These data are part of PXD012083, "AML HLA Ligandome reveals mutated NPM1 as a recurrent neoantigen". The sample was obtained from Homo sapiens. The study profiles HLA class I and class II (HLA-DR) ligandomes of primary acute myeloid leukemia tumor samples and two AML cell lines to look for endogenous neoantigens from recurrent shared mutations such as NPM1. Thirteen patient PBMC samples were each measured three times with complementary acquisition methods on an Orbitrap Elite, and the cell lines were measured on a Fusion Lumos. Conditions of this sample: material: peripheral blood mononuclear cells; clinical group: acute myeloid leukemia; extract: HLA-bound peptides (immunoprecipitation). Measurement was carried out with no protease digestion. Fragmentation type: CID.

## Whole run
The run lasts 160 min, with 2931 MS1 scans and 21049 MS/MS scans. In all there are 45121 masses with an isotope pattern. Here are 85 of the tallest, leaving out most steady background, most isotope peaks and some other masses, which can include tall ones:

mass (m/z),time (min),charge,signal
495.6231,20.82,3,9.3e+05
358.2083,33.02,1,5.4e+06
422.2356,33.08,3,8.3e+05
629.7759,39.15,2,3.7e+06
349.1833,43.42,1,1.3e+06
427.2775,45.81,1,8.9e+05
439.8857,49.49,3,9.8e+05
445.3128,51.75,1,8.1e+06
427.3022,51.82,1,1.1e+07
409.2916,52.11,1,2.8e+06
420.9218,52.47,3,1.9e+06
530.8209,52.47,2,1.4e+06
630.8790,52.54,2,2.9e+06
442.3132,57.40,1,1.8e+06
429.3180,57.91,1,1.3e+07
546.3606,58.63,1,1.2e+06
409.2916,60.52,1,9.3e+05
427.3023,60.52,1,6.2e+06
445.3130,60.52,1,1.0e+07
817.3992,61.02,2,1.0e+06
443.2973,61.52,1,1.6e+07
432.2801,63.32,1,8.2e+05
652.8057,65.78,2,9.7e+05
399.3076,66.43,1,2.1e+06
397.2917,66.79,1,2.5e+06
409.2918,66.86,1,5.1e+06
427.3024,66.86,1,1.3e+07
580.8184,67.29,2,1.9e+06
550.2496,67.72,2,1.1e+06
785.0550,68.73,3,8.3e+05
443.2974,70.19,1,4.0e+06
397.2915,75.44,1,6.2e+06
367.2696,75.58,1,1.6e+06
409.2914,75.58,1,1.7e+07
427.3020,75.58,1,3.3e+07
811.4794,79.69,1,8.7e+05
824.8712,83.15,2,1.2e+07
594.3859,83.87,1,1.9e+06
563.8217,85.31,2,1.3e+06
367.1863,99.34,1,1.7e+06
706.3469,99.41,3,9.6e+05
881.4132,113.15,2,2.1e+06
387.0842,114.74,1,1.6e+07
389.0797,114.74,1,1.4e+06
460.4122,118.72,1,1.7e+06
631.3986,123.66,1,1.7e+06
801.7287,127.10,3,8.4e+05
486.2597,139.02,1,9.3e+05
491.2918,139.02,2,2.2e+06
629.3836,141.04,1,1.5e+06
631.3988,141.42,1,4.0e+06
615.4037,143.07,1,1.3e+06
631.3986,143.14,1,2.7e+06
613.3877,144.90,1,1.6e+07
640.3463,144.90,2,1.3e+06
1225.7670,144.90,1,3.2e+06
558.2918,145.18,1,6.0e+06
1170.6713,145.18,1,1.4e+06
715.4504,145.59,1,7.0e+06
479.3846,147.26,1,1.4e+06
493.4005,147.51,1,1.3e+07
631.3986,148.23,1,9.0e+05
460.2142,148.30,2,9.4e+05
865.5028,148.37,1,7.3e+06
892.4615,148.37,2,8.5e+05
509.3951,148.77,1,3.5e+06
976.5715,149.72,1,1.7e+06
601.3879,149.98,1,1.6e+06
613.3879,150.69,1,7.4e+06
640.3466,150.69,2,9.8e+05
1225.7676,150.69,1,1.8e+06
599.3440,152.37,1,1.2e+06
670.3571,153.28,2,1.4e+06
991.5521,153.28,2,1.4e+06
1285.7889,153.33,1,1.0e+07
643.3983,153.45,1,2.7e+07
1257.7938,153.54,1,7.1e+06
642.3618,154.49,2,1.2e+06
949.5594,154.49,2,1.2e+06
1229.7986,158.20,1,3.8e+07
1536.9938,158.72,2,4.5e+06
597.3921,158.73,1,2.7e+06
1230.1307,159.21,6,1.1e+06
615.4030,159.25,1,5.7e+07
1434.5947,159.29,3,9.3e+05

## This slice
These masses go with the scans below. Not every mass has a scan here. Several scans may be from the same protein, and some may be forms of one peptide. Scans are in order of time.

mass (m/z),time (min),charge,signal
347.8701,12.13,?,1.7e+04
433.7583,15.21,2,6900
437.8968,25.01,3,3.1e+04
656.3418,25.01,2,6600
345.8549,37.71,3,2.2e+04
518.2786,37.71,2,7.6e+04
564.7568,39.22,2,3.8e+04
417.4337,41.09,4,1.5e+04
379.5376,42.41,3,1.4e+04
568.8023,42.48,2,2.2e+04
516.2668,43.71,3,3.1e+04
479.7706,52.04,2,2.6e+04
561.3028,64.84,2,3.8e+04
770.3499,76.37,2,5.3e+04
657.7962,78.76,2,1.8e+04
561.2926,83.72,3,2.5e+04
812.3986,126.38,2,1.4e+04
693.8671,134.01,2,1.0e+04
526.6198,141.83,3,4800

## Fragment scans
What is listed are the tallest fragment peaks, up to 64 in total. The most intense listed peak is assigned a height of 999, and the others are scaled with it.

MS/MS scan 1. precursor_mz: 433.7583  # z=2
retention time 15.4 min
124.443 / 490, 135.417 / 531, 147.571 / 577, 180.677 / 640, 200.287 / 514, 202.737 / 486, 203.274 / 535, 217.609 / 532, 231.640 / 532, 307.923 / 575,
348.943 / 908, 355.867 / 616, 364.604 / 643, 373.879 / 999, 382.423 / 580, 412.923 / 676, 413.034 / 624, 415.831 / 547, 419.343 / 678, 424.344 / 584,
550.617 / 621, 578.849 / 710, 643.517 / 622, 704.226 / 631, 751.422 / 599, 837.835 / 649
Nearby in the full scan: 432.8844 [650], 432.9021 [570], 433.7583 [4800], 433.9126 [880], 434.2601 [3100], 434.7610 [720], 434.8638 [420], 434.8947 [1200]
Possible identities: no reliable match

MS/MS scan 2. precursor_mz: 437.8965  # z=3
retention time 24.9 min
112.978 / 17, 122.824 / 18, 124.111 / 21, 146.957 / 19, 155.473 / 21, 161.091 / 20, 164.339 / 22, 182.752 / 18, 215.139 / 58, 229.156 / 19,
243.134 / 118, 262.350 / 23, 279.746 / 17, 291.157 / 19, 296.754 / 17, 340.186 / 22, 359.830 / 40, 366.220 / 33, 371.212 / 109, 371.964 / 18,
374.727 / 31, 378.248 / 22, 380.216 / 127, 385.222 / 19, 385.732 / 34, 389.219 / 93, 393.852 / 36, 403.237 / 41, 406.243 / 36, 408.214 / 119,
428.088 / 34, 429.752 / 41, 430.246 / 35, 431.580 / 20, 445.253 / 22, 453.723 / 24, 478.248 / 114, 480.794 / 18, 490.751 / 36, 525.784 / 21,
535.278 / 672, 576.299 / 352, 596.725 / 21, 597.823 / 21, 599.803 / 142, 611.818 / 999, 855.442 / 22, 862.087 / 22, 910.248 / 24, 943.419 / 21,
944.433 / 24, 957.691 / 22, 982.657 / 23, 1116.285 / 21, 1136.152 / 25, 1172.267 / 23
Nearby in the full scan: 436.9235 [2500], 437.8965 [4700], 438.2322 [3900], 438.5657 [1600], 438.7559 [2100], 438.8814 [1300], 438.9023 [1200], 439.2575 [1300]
Possible identities:
1) LEGGGERRGAPAAA: 0.99
Peak annotations: 161.091 y(2), 385.222 y(8)^2+, 535.278 y(12)^2+, 599.803 y(13)^2+, 243.134 b(2), 855.442 b(8), 576.299 b(12)^2+, 611.818 b(13)^2+, 215.139 a(2)

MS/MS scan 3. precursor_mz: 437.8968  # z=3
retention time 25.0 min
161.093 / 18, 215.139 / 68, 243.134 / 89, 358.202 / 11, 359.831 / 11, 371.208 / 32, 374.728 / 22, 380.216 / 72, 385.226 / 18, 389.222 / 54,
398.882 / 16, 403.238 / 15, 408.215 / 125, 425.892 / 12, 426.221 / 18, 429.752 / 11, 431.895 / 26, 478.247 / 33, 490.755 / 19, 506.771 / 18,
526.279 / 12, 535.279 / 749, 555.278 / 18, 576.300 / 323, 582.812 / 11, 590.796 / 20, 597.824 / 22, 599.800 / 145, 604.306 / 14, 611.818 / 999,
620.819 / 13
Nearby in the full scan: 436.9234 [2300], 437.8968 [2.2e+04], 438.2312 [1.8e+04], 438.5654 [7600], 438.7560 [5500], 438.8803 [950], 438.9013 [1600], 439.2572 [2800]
The same precursor as scan 2 and at about the same time. Recurring here: that scan's b(2), b(12)^2+, b(13)^2+, y(2), y(8)^2+, y(12)^2+ and y(13)^2+.
Possible identities:
1) LEGGGERRGAPAAA: 0.90
Peak annotations: 161.093 y(2), 385.226 y(8)^2+, 506.771 y(11)^2+, 535.279 y(12)^2+, 599.800 y(13)^2+, 243.134 b(2), 576.300 b(12)^2+, 611.818 b(13)^2+, 526.279 y(12)-H2O^2+, 590.796 y(13)-H2O^2+, 215.139 a(2), 431.895 prec-H2O^3+

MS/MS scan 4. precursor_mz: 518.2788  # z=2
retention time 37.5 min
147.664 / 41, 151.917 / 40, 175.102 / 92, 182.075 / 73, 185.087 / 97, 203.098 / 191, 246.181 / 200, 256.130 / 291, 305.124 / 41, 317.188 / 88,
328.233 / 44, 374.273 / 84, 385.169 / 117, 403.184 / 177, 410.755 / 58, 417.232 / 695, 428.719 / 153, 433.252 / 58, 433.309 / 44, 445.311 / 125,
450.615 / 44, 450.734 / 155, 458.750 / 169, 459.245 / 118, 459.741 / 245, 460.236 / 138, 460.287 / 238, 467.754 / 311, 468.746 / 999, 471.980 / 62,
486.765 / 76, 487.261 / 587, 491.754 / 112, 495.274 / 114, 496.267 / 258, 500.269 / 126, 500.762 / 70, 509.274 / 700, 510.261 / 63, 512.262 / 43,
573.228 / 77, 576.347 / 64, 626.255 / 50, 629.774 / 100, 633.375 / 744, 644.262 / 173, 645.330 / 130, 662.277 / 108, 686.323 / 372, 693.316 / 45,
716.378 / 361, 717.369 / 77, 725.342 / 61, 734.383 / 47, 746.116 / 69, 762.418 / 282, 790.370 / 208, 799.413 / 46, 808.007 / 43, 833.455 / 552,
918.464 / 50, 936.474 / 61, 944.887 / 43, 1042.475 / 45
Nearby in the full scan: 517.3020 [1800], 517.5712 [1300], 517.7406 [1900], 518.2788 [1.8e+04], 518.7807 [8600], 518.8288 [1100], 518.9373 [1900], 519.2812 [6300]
Possible identities:
1) TTAEGMAKKV: 0.99
Peak annotations: 246.181 y(2), 374.273 y(3), 445.311 y(4), 576.347 y(5), 633.375 y(6), 317.188 y(6)^2+, 762.418 y(7), 833.455 y(8), 417.232 y(8)^2+, 467.754 y(9)^2+, 403.184 b(4), 662.277 b(7), 790.370 b(8), 918.464 b(9), 459.741 b(9)^2+, 458.750 y(9)-H2O^2+, 459.245 y(9)-NH3^2+, 256.130 b(3)-H2O, 385.169 b(4)-H2O, 573.228 b(6)-H2O, 644.262 b(7)-H2O, 450.734 b(9)-H2O^2+, 509.274 prec-H2O^2+, 328.233 internal AKK

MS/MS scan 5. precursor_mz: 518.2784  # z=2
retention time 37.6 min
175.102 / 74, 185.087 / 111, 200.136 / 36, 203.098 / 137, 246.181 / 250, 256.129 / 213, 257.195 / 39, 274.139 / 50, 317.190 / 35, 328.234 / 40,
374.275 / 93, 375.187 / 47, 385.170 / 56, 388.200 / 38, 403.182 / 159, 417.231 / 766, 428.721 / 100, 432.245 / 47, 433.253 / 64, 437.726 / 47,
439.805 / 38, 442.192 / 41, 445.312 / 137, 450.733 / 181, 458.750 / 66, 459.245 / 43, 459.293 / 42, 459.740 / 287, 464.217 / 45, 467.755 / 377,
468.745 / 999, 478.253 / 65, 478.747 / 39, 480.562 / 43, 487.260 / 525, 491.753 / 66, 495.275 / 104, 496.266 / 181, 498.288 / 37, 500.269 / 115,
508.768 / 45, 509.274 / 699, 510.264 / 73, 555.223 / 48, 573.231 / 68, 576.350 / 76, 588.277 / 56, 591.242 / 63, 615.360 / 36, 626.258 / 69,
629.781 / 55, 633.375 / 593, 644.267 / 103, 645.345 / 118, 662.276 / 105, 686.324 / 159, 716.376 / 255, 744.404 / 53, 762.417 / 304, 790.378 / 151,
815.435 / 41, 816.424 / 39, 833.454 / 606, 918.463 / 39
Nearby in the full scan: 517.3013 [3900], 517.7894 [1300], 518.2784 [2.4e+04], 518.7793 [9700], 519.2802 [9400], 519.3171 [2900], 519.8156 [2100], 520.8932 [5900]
Same precursor as scan 4 and at about the same time. The peaks in common include that scan's y(4), y(5), y(6), y(6)^2+, y(7), y(8), y(8)^2+ and y(9)^2+.
Possible identities:
1) TTAEGMAKKV: 0.99
Peak annotations: 246.181 y(2), 374.275 y(3), 445.312 y(4), 576.350 y(5), 633.375 y(6), 317.190 y(6)^2+, 762.417 y(7), 833.454 y(8), 417.231 y(8)^2+, 467.755 y(9)^2+, 274.139 b(3), 403.182 b(4), 591.242 b(6), 662.276 b(7), 790.378 b(8), 918.463 b(9), 459.740 b(9)^2+, 744.404 y(7)-H2O, 815.435 y(8)-H2O, 816.424 y(8)-NH3, 458.750 y(9)-H2O^2+, 459.245 y(9)-NH3^2+, 256.129 b(3)-H2O, 385.170 b(4)-H2O, 442.192 b(5)-H2O, 573.231 b(6)-H2O, 644.267 b(7)-H2O, 450.733 b(9)-H2O^2+, 375.187 a(4), 509.274 prec-H2O^2+, 257.195 internal KK, 328.234 internal AKK, 388.200 internal GMAK

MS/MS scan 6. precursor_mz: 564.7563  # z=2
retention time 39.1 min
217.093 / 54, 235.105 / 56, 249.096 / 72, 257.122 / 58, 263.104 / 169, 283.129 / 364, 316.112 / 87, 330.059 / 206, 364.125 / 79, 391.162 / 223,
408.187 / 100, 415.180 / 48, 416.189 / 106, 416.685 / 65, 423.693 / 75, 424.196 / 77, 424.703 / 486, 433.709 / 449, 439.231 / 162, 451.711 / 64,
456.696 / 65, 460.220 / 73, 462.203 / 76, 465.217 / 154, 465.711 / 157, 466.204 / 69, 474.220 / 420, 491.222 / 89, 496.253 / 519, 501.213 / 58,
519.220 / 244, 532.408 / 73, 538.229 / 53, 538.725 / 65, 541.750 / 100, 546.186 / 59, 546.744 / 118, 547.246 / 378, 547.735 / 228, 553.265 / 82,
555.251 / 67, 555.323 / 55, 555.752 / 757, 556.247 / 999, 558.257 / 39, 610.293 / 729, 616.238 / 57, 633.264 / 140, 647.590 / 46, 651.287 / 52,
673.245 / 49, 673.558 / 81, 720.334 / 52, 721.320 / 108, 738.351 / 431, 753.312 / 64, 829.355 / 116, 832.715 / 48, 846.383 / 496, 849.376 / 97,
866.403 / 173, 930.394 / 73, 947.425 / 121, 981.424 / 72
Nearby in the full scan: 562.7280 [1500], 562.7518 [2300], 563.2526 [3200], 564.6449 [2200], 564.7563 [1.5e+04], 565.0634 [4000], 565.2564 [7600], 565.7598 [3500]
Possible identities:
1) FDQQNGRTY: 0.99
Peak annotations: 283.129 y(2), 439.231 y(3), 496.253 y(4), 610.293 y(5), 738.351 y(6), 866.403 y(7), 433.709 y(7)^2+, 981.424 y(8), 491.222 y(8)^2+, 263.104 b(2), 391.162 b(3), 519.220 b(4), 633.264 b(5), 846.383 b(7), 423.693 b(7)^2+, 947.425 b(8), 474.220 b(8)^2+, 720.334 y(6)-H2O, 721.320 y(6)-NH3, 849.376 y(7)-NH3, 424.703 y(7)-H2O^2+, 501.213 b(4)-H2O, 616.238 b(5)-NH3, 829.355 b(7)-NH3, 415.180 b(7)-NH3^2+, 930.394 b(8)-NH3, 465.217 b(8)-H2O^2+, 465.711 b(8)-NH3^2+, 235.105 a(2), 555.752 prec-H2O^2+, 556.247 prec-NH3^2+, 257.122 internal QQ, 424.196 b(7)^2+ isotope

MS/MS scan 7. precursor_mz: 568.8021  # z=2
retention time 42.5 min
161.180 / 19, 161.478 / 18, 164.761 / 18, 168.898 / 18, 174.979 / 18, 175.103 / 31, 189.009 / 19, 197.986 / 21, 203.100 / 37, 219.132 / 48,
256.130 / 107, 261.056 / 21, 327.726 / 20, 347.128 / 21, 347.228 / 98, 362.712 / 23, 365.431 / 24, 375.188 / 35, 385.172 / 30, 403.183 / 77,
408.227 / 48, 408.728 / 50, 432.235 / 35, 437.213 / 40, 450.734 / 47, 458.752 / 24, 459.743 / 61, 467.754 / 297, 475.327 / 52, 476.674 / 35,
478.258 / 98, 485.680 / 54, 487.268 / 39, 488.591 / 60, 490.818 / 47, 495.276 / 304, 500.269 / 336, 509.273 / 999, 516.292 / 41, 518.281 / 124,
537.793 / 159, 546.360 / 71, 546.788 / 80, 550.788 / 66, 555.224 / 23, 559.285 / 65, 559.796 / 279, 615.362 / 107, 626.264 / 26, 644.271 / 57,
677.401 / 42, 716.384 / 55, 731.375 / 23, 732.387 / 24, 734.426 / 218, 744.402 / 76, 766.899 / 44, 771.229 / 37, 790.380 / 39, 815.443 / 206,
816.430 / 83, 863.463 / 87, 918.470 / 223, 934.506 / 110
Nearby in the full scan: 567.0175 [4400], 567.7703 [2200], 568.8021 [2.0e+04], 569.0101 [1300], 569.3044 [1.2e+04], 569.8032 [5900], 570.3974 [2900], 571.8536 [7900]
Compared with scan 4, this peptide measures about 101.05 Da heavier. Recurring here: that scan's b(4), b(8), b(9) and b(9)^2+. Moved by the same mass: scan 4's y(2) to 347.228 (y(3) here), y(3) to 475.327 (y(4) here), y(4) to 546.360 (y(5) here), y(5) to 677.401 (y(6) here), y(6) to 734.426 (y(7) here).
Possible identities:
1) TTAEGMAKKVT: 0.99
Peak annotations: 219.132 y(2), 347.228 y(3), 475.327 y(4), 546.360 y(5), 677.401 y(6), 734.426 y(7), 863.463 y(8), 432.235 y(8)^2+, 934.506 y(9), 467.754 y(9)^2+, 518.281 y(10)^2+, 203.100 b(2), 403.183 b(4), 790.380 b(8), 918.470 b(9), 459.743 b(9)^2+, 509.273 b(10)^2+, 458.752 y(9)-H2O^2+, 256.130 b(3)-H2O, 385.172 b(4)-H2O, 644.271 b(7)-H2O, 450.734 b(9)-H2O^2+, 500.269 b(10)-H2O^2+, 375.188 a(4), 559.796 prec-H2O^2+

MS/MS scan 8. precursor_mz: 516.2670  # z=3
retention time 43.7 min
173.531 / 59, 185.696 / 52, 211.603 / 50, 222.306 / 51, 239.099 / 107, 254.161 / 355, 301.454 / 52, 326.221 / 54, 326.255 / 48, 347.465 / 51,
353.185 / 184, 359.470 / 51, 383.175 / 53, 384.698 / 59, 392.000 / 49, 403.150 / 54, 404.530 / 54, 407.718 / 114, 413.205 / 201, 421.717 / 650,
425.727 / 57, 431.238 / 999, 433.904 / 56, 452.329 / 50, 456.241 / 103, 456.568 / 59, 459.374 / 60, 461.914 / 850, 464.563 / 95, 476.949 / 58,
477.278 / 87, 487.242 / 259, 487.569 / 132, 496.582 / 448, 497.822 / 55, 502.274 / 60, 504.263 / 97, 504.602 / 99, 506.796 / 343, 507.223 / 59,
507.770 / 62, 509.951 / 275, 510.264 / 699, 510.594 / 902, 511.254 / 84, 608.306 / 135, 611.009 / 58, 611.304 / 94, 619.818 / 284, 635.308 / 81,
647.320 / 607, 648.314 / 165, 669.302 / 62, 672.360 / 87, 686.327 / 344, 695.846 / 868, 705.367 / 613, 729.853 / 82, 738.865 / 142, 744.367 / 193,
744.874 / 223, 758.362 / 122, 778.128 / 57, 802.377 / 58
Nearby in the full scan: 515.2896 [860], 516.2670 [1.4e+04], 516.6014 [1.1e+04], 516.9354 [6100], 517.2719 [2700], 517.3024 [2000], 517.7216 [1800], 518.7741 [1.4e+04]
Possible identities: no peptide assigned

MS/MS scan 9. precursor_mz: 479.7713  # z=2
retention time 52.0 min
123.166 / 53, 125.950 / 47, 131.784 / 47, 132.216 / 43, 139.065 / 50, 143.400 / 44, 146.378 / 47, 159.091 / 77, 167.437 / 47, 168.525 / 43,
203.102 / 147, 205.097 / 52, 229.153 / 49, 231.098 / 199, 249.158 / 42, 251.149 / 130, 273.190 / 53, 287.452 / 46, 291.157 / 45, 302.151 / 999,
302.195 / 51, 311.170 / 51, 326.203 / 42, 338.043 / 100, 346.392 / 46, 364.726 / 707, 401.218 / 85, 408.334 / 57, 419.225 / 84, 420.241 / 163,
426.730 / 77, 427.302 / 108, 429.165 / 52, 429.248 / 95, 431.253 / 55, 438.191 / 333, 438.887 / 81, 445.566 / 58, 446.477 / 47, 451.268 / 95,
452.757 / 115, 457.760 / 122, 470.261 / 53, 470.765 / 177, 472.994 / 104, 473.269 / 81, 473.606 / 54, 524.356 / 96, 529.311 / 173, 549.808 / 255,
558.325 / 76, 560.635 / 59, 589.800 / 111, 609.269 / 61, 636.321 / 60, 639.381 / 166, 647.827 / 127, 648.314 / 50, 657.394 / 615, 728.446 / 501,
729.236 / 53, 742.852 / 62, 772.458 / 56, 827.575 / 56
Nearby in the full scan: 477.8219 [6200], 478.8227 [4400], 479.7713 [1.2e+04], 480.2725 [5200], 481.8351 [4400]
Possible identities:
1) TEAKKVPW: 0.99
Peak annotations: 205.097 y(1), 302.151 y(2), 401.218 y(3), 529.311 y(4), 728.446 y(6), 364.726 y(6)^2+, 429.248 y(7)^2+, 231.098 b(2), 558.325 b(5), 657.394 b(6), 420.241 y(7)-H2O^2+, 639.381 b(6)-H2O, 203.102 a(2), 470.765 prec-H2O^2+, 427.302 internal AKKV, 159.091 immonium W

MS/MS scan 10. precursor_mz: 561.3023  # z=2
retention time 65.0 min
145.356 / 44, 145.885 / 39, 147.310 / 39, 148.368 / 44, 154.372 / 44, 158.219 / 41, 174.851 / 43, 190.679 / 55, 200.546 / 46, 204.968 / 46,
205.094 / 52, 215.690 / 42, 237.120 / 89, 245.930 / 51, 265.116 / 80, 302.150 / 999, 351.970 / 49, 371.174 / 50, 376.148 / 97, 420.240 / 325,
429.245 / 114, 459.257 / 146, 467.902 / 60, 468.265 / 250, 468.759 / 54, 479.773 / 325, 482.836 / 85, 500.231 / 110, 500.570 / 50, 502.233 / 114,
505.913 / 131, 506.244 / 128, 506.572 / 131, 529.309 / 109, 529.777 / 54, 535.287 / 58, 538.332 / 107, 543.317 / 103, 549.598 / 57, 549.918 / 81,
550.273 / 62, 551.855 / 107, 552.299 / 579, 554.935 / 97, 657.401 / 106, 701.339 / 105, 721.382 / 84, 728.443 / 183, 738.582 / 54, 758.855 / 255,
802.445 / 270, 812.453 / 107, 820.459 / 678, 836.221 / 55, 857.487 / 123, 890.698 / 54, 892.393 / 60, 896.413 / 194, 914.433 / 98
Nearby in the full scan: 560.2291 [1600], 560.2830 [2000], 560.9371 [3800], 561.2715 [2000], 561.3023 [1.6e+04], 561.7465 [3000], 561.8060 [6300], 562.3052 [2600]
Compared with scan 9, the neutral mass is about 163.06 Da heavier. Recurring here: scan 9's y(1), y(2), y(4), y(6) and y(7)^2+. Shifted by that mass: scan 9's b(5) to 721.382 (b(6) here), b(6) to 820.459 (b(7) here).
Possible identities:
1) YTEAKKVPW: 0.99
Peak annotations: 205.094 y(1), 302.150 y(2), 529.309 y(4), 657.401 y(5), 728.443 y(6), 857.487 y(7), 429.245 y(7)^2+, 479.773 y(8)^2+, 265.116 b(2), 721.382 b(6), 820.459 b(7), 459.257 b(8)^2+, 420.240 y(7)-H2O^2+, 376.148 b(3)-H2O, 802.445 b(7)-H2O, 237.120 a(2), 552.299 prec-H2O^2+

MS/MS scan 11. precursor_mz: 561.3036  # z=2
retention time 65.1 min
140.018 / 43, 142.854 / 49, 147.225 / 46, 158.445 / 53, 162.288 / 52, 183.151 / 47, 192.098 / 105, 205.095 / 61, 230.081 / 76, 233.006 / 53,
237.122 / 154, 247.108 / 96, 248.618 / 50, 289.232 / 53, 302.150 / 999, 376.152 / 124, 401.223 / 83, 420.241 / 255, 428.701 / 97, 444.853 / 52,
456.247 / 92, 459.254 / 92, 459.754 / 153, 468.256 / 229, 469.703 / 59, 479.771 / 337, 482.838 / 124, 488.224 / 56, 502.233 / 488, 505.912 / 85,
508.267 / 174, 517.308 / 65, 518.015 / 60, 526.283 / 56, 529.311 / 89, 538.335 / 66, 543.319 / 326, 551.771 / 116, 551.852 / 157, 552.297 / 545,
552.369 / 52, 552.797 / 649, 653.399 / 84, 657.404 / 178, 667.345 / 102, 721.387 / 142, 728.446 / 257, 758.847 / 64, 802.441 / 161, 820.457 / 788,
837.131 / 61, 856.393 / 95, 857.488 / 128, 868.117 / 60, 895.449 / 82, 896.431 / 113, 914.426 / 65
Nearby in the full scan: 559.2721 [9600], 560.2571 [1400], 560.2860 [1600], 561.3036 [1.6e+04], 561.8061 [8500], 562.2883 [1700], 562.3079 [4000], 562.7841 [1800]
The same precursor as scan 10 and at about the same time. The peaks in common include scan 10's b(8)^2+, y(1), y(2), y(4), y(5), y(6), y(7) and y(8)^2+.
Possible identities:
1) YTEAKKVPW: 0.99
Peak annotations: 205.095 y(1), 302.150 y(2), 401.223 y(3), 529.311 y(4), 657.404 y(5), 728.446 y(6), 857.488 y(7), 479.771 y(8)^2+, 721.387 b(6), 820.457 b(7), 459.254 b(8)^2+, 420.241 y(7)-H2O^2+, 247.108 b(2)-H2O, 376.152 b(3)-H2O, 802.441 b(7)-H2O, 237.122 a(2), 552.297 prec-H2O^2+, 552.797 prec-H2O^2+ isotope

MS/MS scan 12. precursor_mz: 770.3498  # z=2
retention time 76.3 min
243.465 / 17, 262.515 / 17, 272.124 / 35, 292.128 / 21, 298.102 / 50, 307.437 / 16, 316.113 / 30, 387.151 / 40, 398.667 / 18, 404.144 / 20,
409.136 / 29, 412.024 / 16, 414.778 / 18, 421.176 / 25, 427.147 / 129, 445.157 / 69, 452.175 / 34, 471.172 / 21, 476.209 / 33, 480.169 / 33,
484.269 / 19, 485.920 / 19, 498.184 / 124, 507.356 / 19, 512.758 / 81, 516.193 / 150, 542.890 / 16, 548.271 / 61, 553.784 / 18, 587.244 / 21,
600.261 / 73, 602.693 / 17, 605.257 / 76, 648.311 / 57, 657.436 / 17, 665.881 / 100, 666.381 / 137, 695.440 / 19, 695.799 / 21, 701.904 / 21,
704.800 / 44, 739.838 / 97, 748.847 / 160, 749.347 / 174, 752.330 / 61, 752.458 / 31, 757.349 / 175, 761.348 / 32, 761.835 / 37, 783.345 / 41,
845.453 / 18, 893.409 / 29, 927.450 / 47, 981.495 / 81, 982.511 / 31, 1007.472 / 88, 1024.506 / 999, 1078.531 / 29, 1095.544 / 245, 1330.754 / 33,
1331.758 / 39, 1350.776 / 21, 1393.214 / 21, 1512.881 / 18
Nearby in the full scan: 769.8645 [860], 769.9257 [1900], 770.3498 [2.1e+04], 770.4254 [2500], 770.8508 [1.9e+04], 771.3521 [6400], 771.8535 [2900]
Possible identities:
1) EEEGAPIGTPRDPGD: 0.80
2) EEGEAPIGTPRDPGD: 0.05
Peak annotations for the leading candidate: 757.349 y(7), 927.450 y(9), 1024.506 y(10), 512.758 y(10)^2+, 1095.544 y(11), 548.271 y(11)^2+, 445.157 b(4), 516.193 b(5), 783.345 b(8), 1007.472 y(10)-NH3, 1078.531 y(11)-NH3, 427.147 b(4)-H2O, 498.184 b(5)-H2O, 761.348 prec-H2O^2+, 761.835 prec-NH3^2+, 298.102 internal EEG-H2O, 316.113 internal EEG, 387.151 internal EEGA

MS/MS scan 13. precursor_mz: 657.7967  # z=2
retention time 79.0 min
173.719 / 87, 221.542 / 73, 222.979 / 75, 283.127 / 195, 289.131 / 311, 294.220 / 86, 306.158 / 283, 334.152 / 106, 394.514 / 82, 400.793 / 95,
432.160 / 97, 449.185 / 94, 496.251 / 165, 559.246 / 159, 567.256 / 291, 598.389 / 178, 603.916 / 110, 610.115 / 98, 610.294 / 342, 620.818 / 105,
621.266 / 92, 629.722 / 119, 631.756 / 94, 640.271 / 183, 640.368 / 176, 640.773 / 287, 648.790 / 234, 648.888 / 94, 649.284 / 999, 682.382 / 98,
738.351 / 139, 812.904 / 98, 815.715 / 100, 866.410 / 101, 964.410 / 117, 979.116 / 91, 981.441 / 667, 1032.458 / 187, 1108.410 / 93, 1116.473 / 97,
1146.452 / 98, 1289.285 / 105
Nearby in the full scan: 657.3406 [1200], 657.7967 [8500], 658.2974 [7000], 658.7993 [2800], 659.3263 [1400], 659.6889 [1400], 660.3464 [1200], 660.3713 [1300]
Compared with scan 6, this peptide measures about 186.08 Da heavier. Shared peaks include that scan's y(2), y(4), y(5), y(6), y(7) and y(8). Shifted by that mass, divided by the ion's charge: that scan's b(2) to 449.185 (b(3) here), b(7) to 1032.458 (b(8) here), b(8)^2+ to 567.256 (b(9)^2+ here).
Possible identities:
1) WFDQQNGRTY: 0.99
Peak annotations: 283.127 y(2), 496.251 y(4), 610.294 y(5), 738.351 y(6), 866.410 y(7), 981.441 y(8), 334.152 b(2), 449.185 b(3), 1032.458 b(8), 567.256 b(9)^2+, 964.410 y(8)-NH3, 1116.473 b(9)-NH3, 306.158 a(2), 648.790 prec-H2O^2+, 649.284 prec-NH3^2+

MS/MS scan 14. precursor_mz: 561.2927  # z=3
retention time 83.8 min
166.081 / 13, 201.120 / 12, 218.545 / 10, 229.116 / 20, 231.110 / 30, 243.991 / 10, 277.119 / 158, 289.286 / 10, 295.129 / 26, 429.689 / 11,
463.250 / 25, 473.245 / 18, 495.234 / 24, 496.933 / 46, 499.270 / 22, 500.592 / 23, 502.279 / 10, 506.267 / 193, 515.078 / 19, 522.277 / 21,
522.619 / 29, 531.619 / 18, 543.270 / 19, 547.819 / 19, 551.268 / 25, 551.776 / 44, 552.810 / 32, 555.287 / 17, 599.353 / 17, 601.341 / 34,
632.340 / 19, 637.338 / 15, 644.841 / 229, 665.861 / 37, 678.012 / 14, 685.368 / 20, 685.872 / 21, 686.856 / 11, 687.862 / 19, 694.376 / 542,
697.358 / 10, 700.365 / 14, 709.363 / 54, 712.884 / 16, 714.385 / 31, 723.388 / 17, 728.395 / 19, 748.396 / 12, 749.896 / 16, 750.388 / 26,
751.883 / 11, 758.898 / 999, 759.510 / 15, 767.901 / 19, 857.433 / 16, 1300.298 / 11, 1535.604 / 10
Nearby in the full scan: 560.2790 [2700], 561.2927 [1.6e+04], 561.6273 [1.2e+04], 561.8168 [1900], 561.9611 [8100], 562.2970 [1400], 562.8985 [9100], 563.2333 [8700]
Possible identities:
1) ADAHRPKLNEGVVEF: 0.99
Peak annotations: 295.129 y(2), 712.884 y(12)^2+, 499.270 y(13)^3+, 551.268 b(5), 502.279 b(9)^2+, 644.841 b(12)^2+, 694.376 b(13)^2+, 758.898 b(14)^2+, 277.119 y(2)-H2O, 685.368 b(13)-H2O^2+, 749.896 b(14)-H2O^2+, 750.388 b(14)-NH3^2+, 555.287 prec-H2O^3+, 229.116 internal VE, 685.872 b(13)-H2O^2+ isotope

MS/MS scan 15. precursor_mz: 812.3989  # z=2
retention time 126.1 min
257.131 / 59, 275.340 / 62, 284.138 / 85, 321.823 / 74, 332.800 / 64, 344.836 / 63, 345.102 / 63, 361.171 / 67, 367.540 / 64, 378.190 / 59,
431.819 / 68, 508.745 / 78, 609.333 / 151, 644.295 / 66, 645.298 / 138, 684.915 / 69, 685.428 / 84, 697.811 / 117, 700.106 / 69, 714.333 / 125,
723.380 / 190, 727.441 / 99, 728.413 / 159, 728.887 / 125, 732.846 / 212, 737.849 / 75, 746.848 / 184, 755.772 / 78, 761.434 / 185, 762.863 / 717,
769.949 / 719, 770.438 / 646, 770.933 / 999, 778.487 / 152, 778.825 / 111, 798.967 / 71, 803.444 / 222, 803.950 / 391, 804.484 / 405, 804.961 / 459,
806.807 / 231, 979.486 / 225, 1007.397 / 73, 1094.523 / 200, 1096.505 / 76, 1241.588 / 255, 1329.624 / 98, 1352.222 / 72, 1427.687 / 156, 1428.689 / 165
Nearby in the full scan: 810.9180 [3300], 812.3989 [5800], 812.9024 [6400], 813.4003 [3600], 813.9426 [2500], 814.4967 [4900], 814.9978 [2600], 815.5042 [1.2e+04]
Possible identities:
1) VPWFDQQNGRTYL: 0.99
Peak annotations: 609.333 y(5), 723.380 y(6), 979.486 y(8), 1094.523 y(9), 1241.588 y(10), 1427.687 y(11), 714.333 y(11)^2+, 762.863 y(12)^2+, 645.298 b(5), 1329.624 b(11), 746.848 b(12)^2+, 737.849 b(12)-H2O^2+, 1428.689 y(11) isotope

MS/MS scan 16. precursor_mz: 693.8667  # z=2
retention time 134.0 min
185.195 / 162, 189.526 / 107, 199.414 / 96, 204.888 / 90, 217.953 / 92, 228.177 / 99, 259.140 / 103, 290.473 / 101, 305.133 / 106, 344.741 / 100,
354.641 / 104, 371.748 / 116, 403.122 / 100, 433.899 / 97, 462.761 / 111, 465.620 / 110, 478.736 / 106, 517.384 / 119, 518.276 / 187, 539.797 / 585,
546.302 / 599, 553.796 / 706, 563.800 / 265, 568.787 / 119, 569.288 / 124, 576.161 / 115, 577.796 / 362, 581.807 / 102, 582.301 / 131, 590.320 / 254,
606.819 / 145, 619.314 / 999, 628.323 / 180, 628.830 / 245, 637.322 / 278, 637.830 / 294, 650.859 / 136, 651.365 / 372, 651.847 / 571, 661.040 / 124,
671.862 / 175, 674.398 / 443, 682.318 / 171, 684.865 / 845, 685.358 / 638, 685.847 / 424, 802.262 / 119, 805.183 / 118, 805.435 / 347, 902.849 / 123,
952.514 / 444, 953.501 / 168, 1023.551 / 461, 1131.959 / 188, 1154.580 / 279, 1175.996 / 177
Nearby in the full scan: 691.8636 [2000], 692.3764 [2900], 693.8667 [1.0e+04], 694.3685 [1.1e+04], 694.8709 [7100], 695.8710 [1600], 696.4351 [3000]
Possible identities:
1) RIFEKMFAMTL: 0.99
Peak annotations: 582.301 y(5), 546.302 b(4), 674.398 b(5), 805.435 b(6), 952.514 b(7), 1023.551 b(8), 1154.580 b(9), 577.796 b(9)^2+, 628.323 b(10)^2+, 606.819 y(10)-H2O^2+, 568.787 b(9)-H2O^2+, 569.288 b(9)-NH3^2+, 619.314 b(10)-H2O^2+, 684.865 prec-H2O^2+, 685.358 prec-NH3^2+, 628.830 b(10)^2+ isotope

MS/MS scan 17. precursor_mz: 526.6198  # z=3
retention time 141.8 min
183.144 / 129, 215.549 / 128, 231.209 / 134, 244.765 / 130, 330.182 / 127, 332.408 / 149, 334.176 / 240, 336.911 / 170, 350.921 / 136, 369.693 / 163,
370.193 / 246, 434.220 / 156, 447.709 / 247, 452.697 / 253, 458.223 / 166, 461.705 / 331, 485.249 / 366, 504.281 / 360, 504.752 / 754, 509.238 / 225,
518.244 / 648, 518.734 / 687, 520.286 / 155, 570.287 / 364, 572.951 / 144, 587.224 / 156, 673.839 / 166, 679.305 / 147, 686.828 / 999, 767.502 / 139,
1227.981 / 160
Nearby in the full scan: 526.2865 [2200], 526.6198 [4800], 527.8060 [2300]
Possible identities:
1) SHWKQAAVVLDNPI: 0.75
2) another sequence or form: 0.25
Peak annotations: 458.223 y(4), 334.176 b(5)^2+, 369.693 b(6)^2+, 504.281 b(9)^2+

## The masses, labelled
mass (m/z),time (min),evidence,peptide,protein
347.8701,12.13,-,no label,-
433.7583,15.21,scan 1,no label,-
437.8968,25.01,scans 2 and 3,LEGGGERRGAPAAA,H1-10
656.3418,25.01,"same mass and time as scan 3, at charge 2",LEGGGERRGAPAAA,H1-10
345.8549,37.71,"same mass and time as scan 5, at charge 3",TTAEGMAKKV,H1-10
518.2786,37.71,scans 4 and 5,TTAEGMAKKV,H1-10
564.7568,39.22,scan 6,FDQQNGRTY,H1-10
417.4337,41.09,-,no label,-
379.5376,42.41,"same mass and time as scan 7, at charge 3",TTAEGMAKKVT,H1-10
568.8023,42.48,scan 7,TTAEGMAKKVT,H1-10
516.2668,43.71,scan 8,no label,-
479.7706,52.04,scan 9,TEAKKVPW,H1-10
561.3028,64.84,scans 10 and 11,YTEAKKVPW,H1-10
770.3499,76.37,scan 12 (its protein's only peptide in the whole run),EEEGAPIGTPRDPGD (uncertain),"TAOK2, if the peptide is right (rests on one peptide)"
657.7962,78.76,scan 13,WFDQQNGRTY,H1-10
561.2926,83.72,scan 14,ADAHRPKLNEGVVEF,SRSF5
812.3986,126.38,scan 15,VPWFDQQNGRTYL,H1-10
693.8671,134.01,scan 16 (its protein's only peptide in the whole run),RIFEKMFAMTL,NCKAP1L (rests on one peptide)
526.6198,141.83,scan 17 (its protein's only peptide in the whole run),SHWKQAAVVLDNPI (uncertain),"PRMT9, if the peptide is right (rests on one peptide)"

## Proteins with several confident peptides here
- Scans 2, 3, 4, 5, 6, 7, 9, 10, 11, 13 and 15: 8 peptides of Histone H1.10 (H1-10, Q92522). These scans cover residues 12-22, 71-89 and 121-134 of its 213 residues.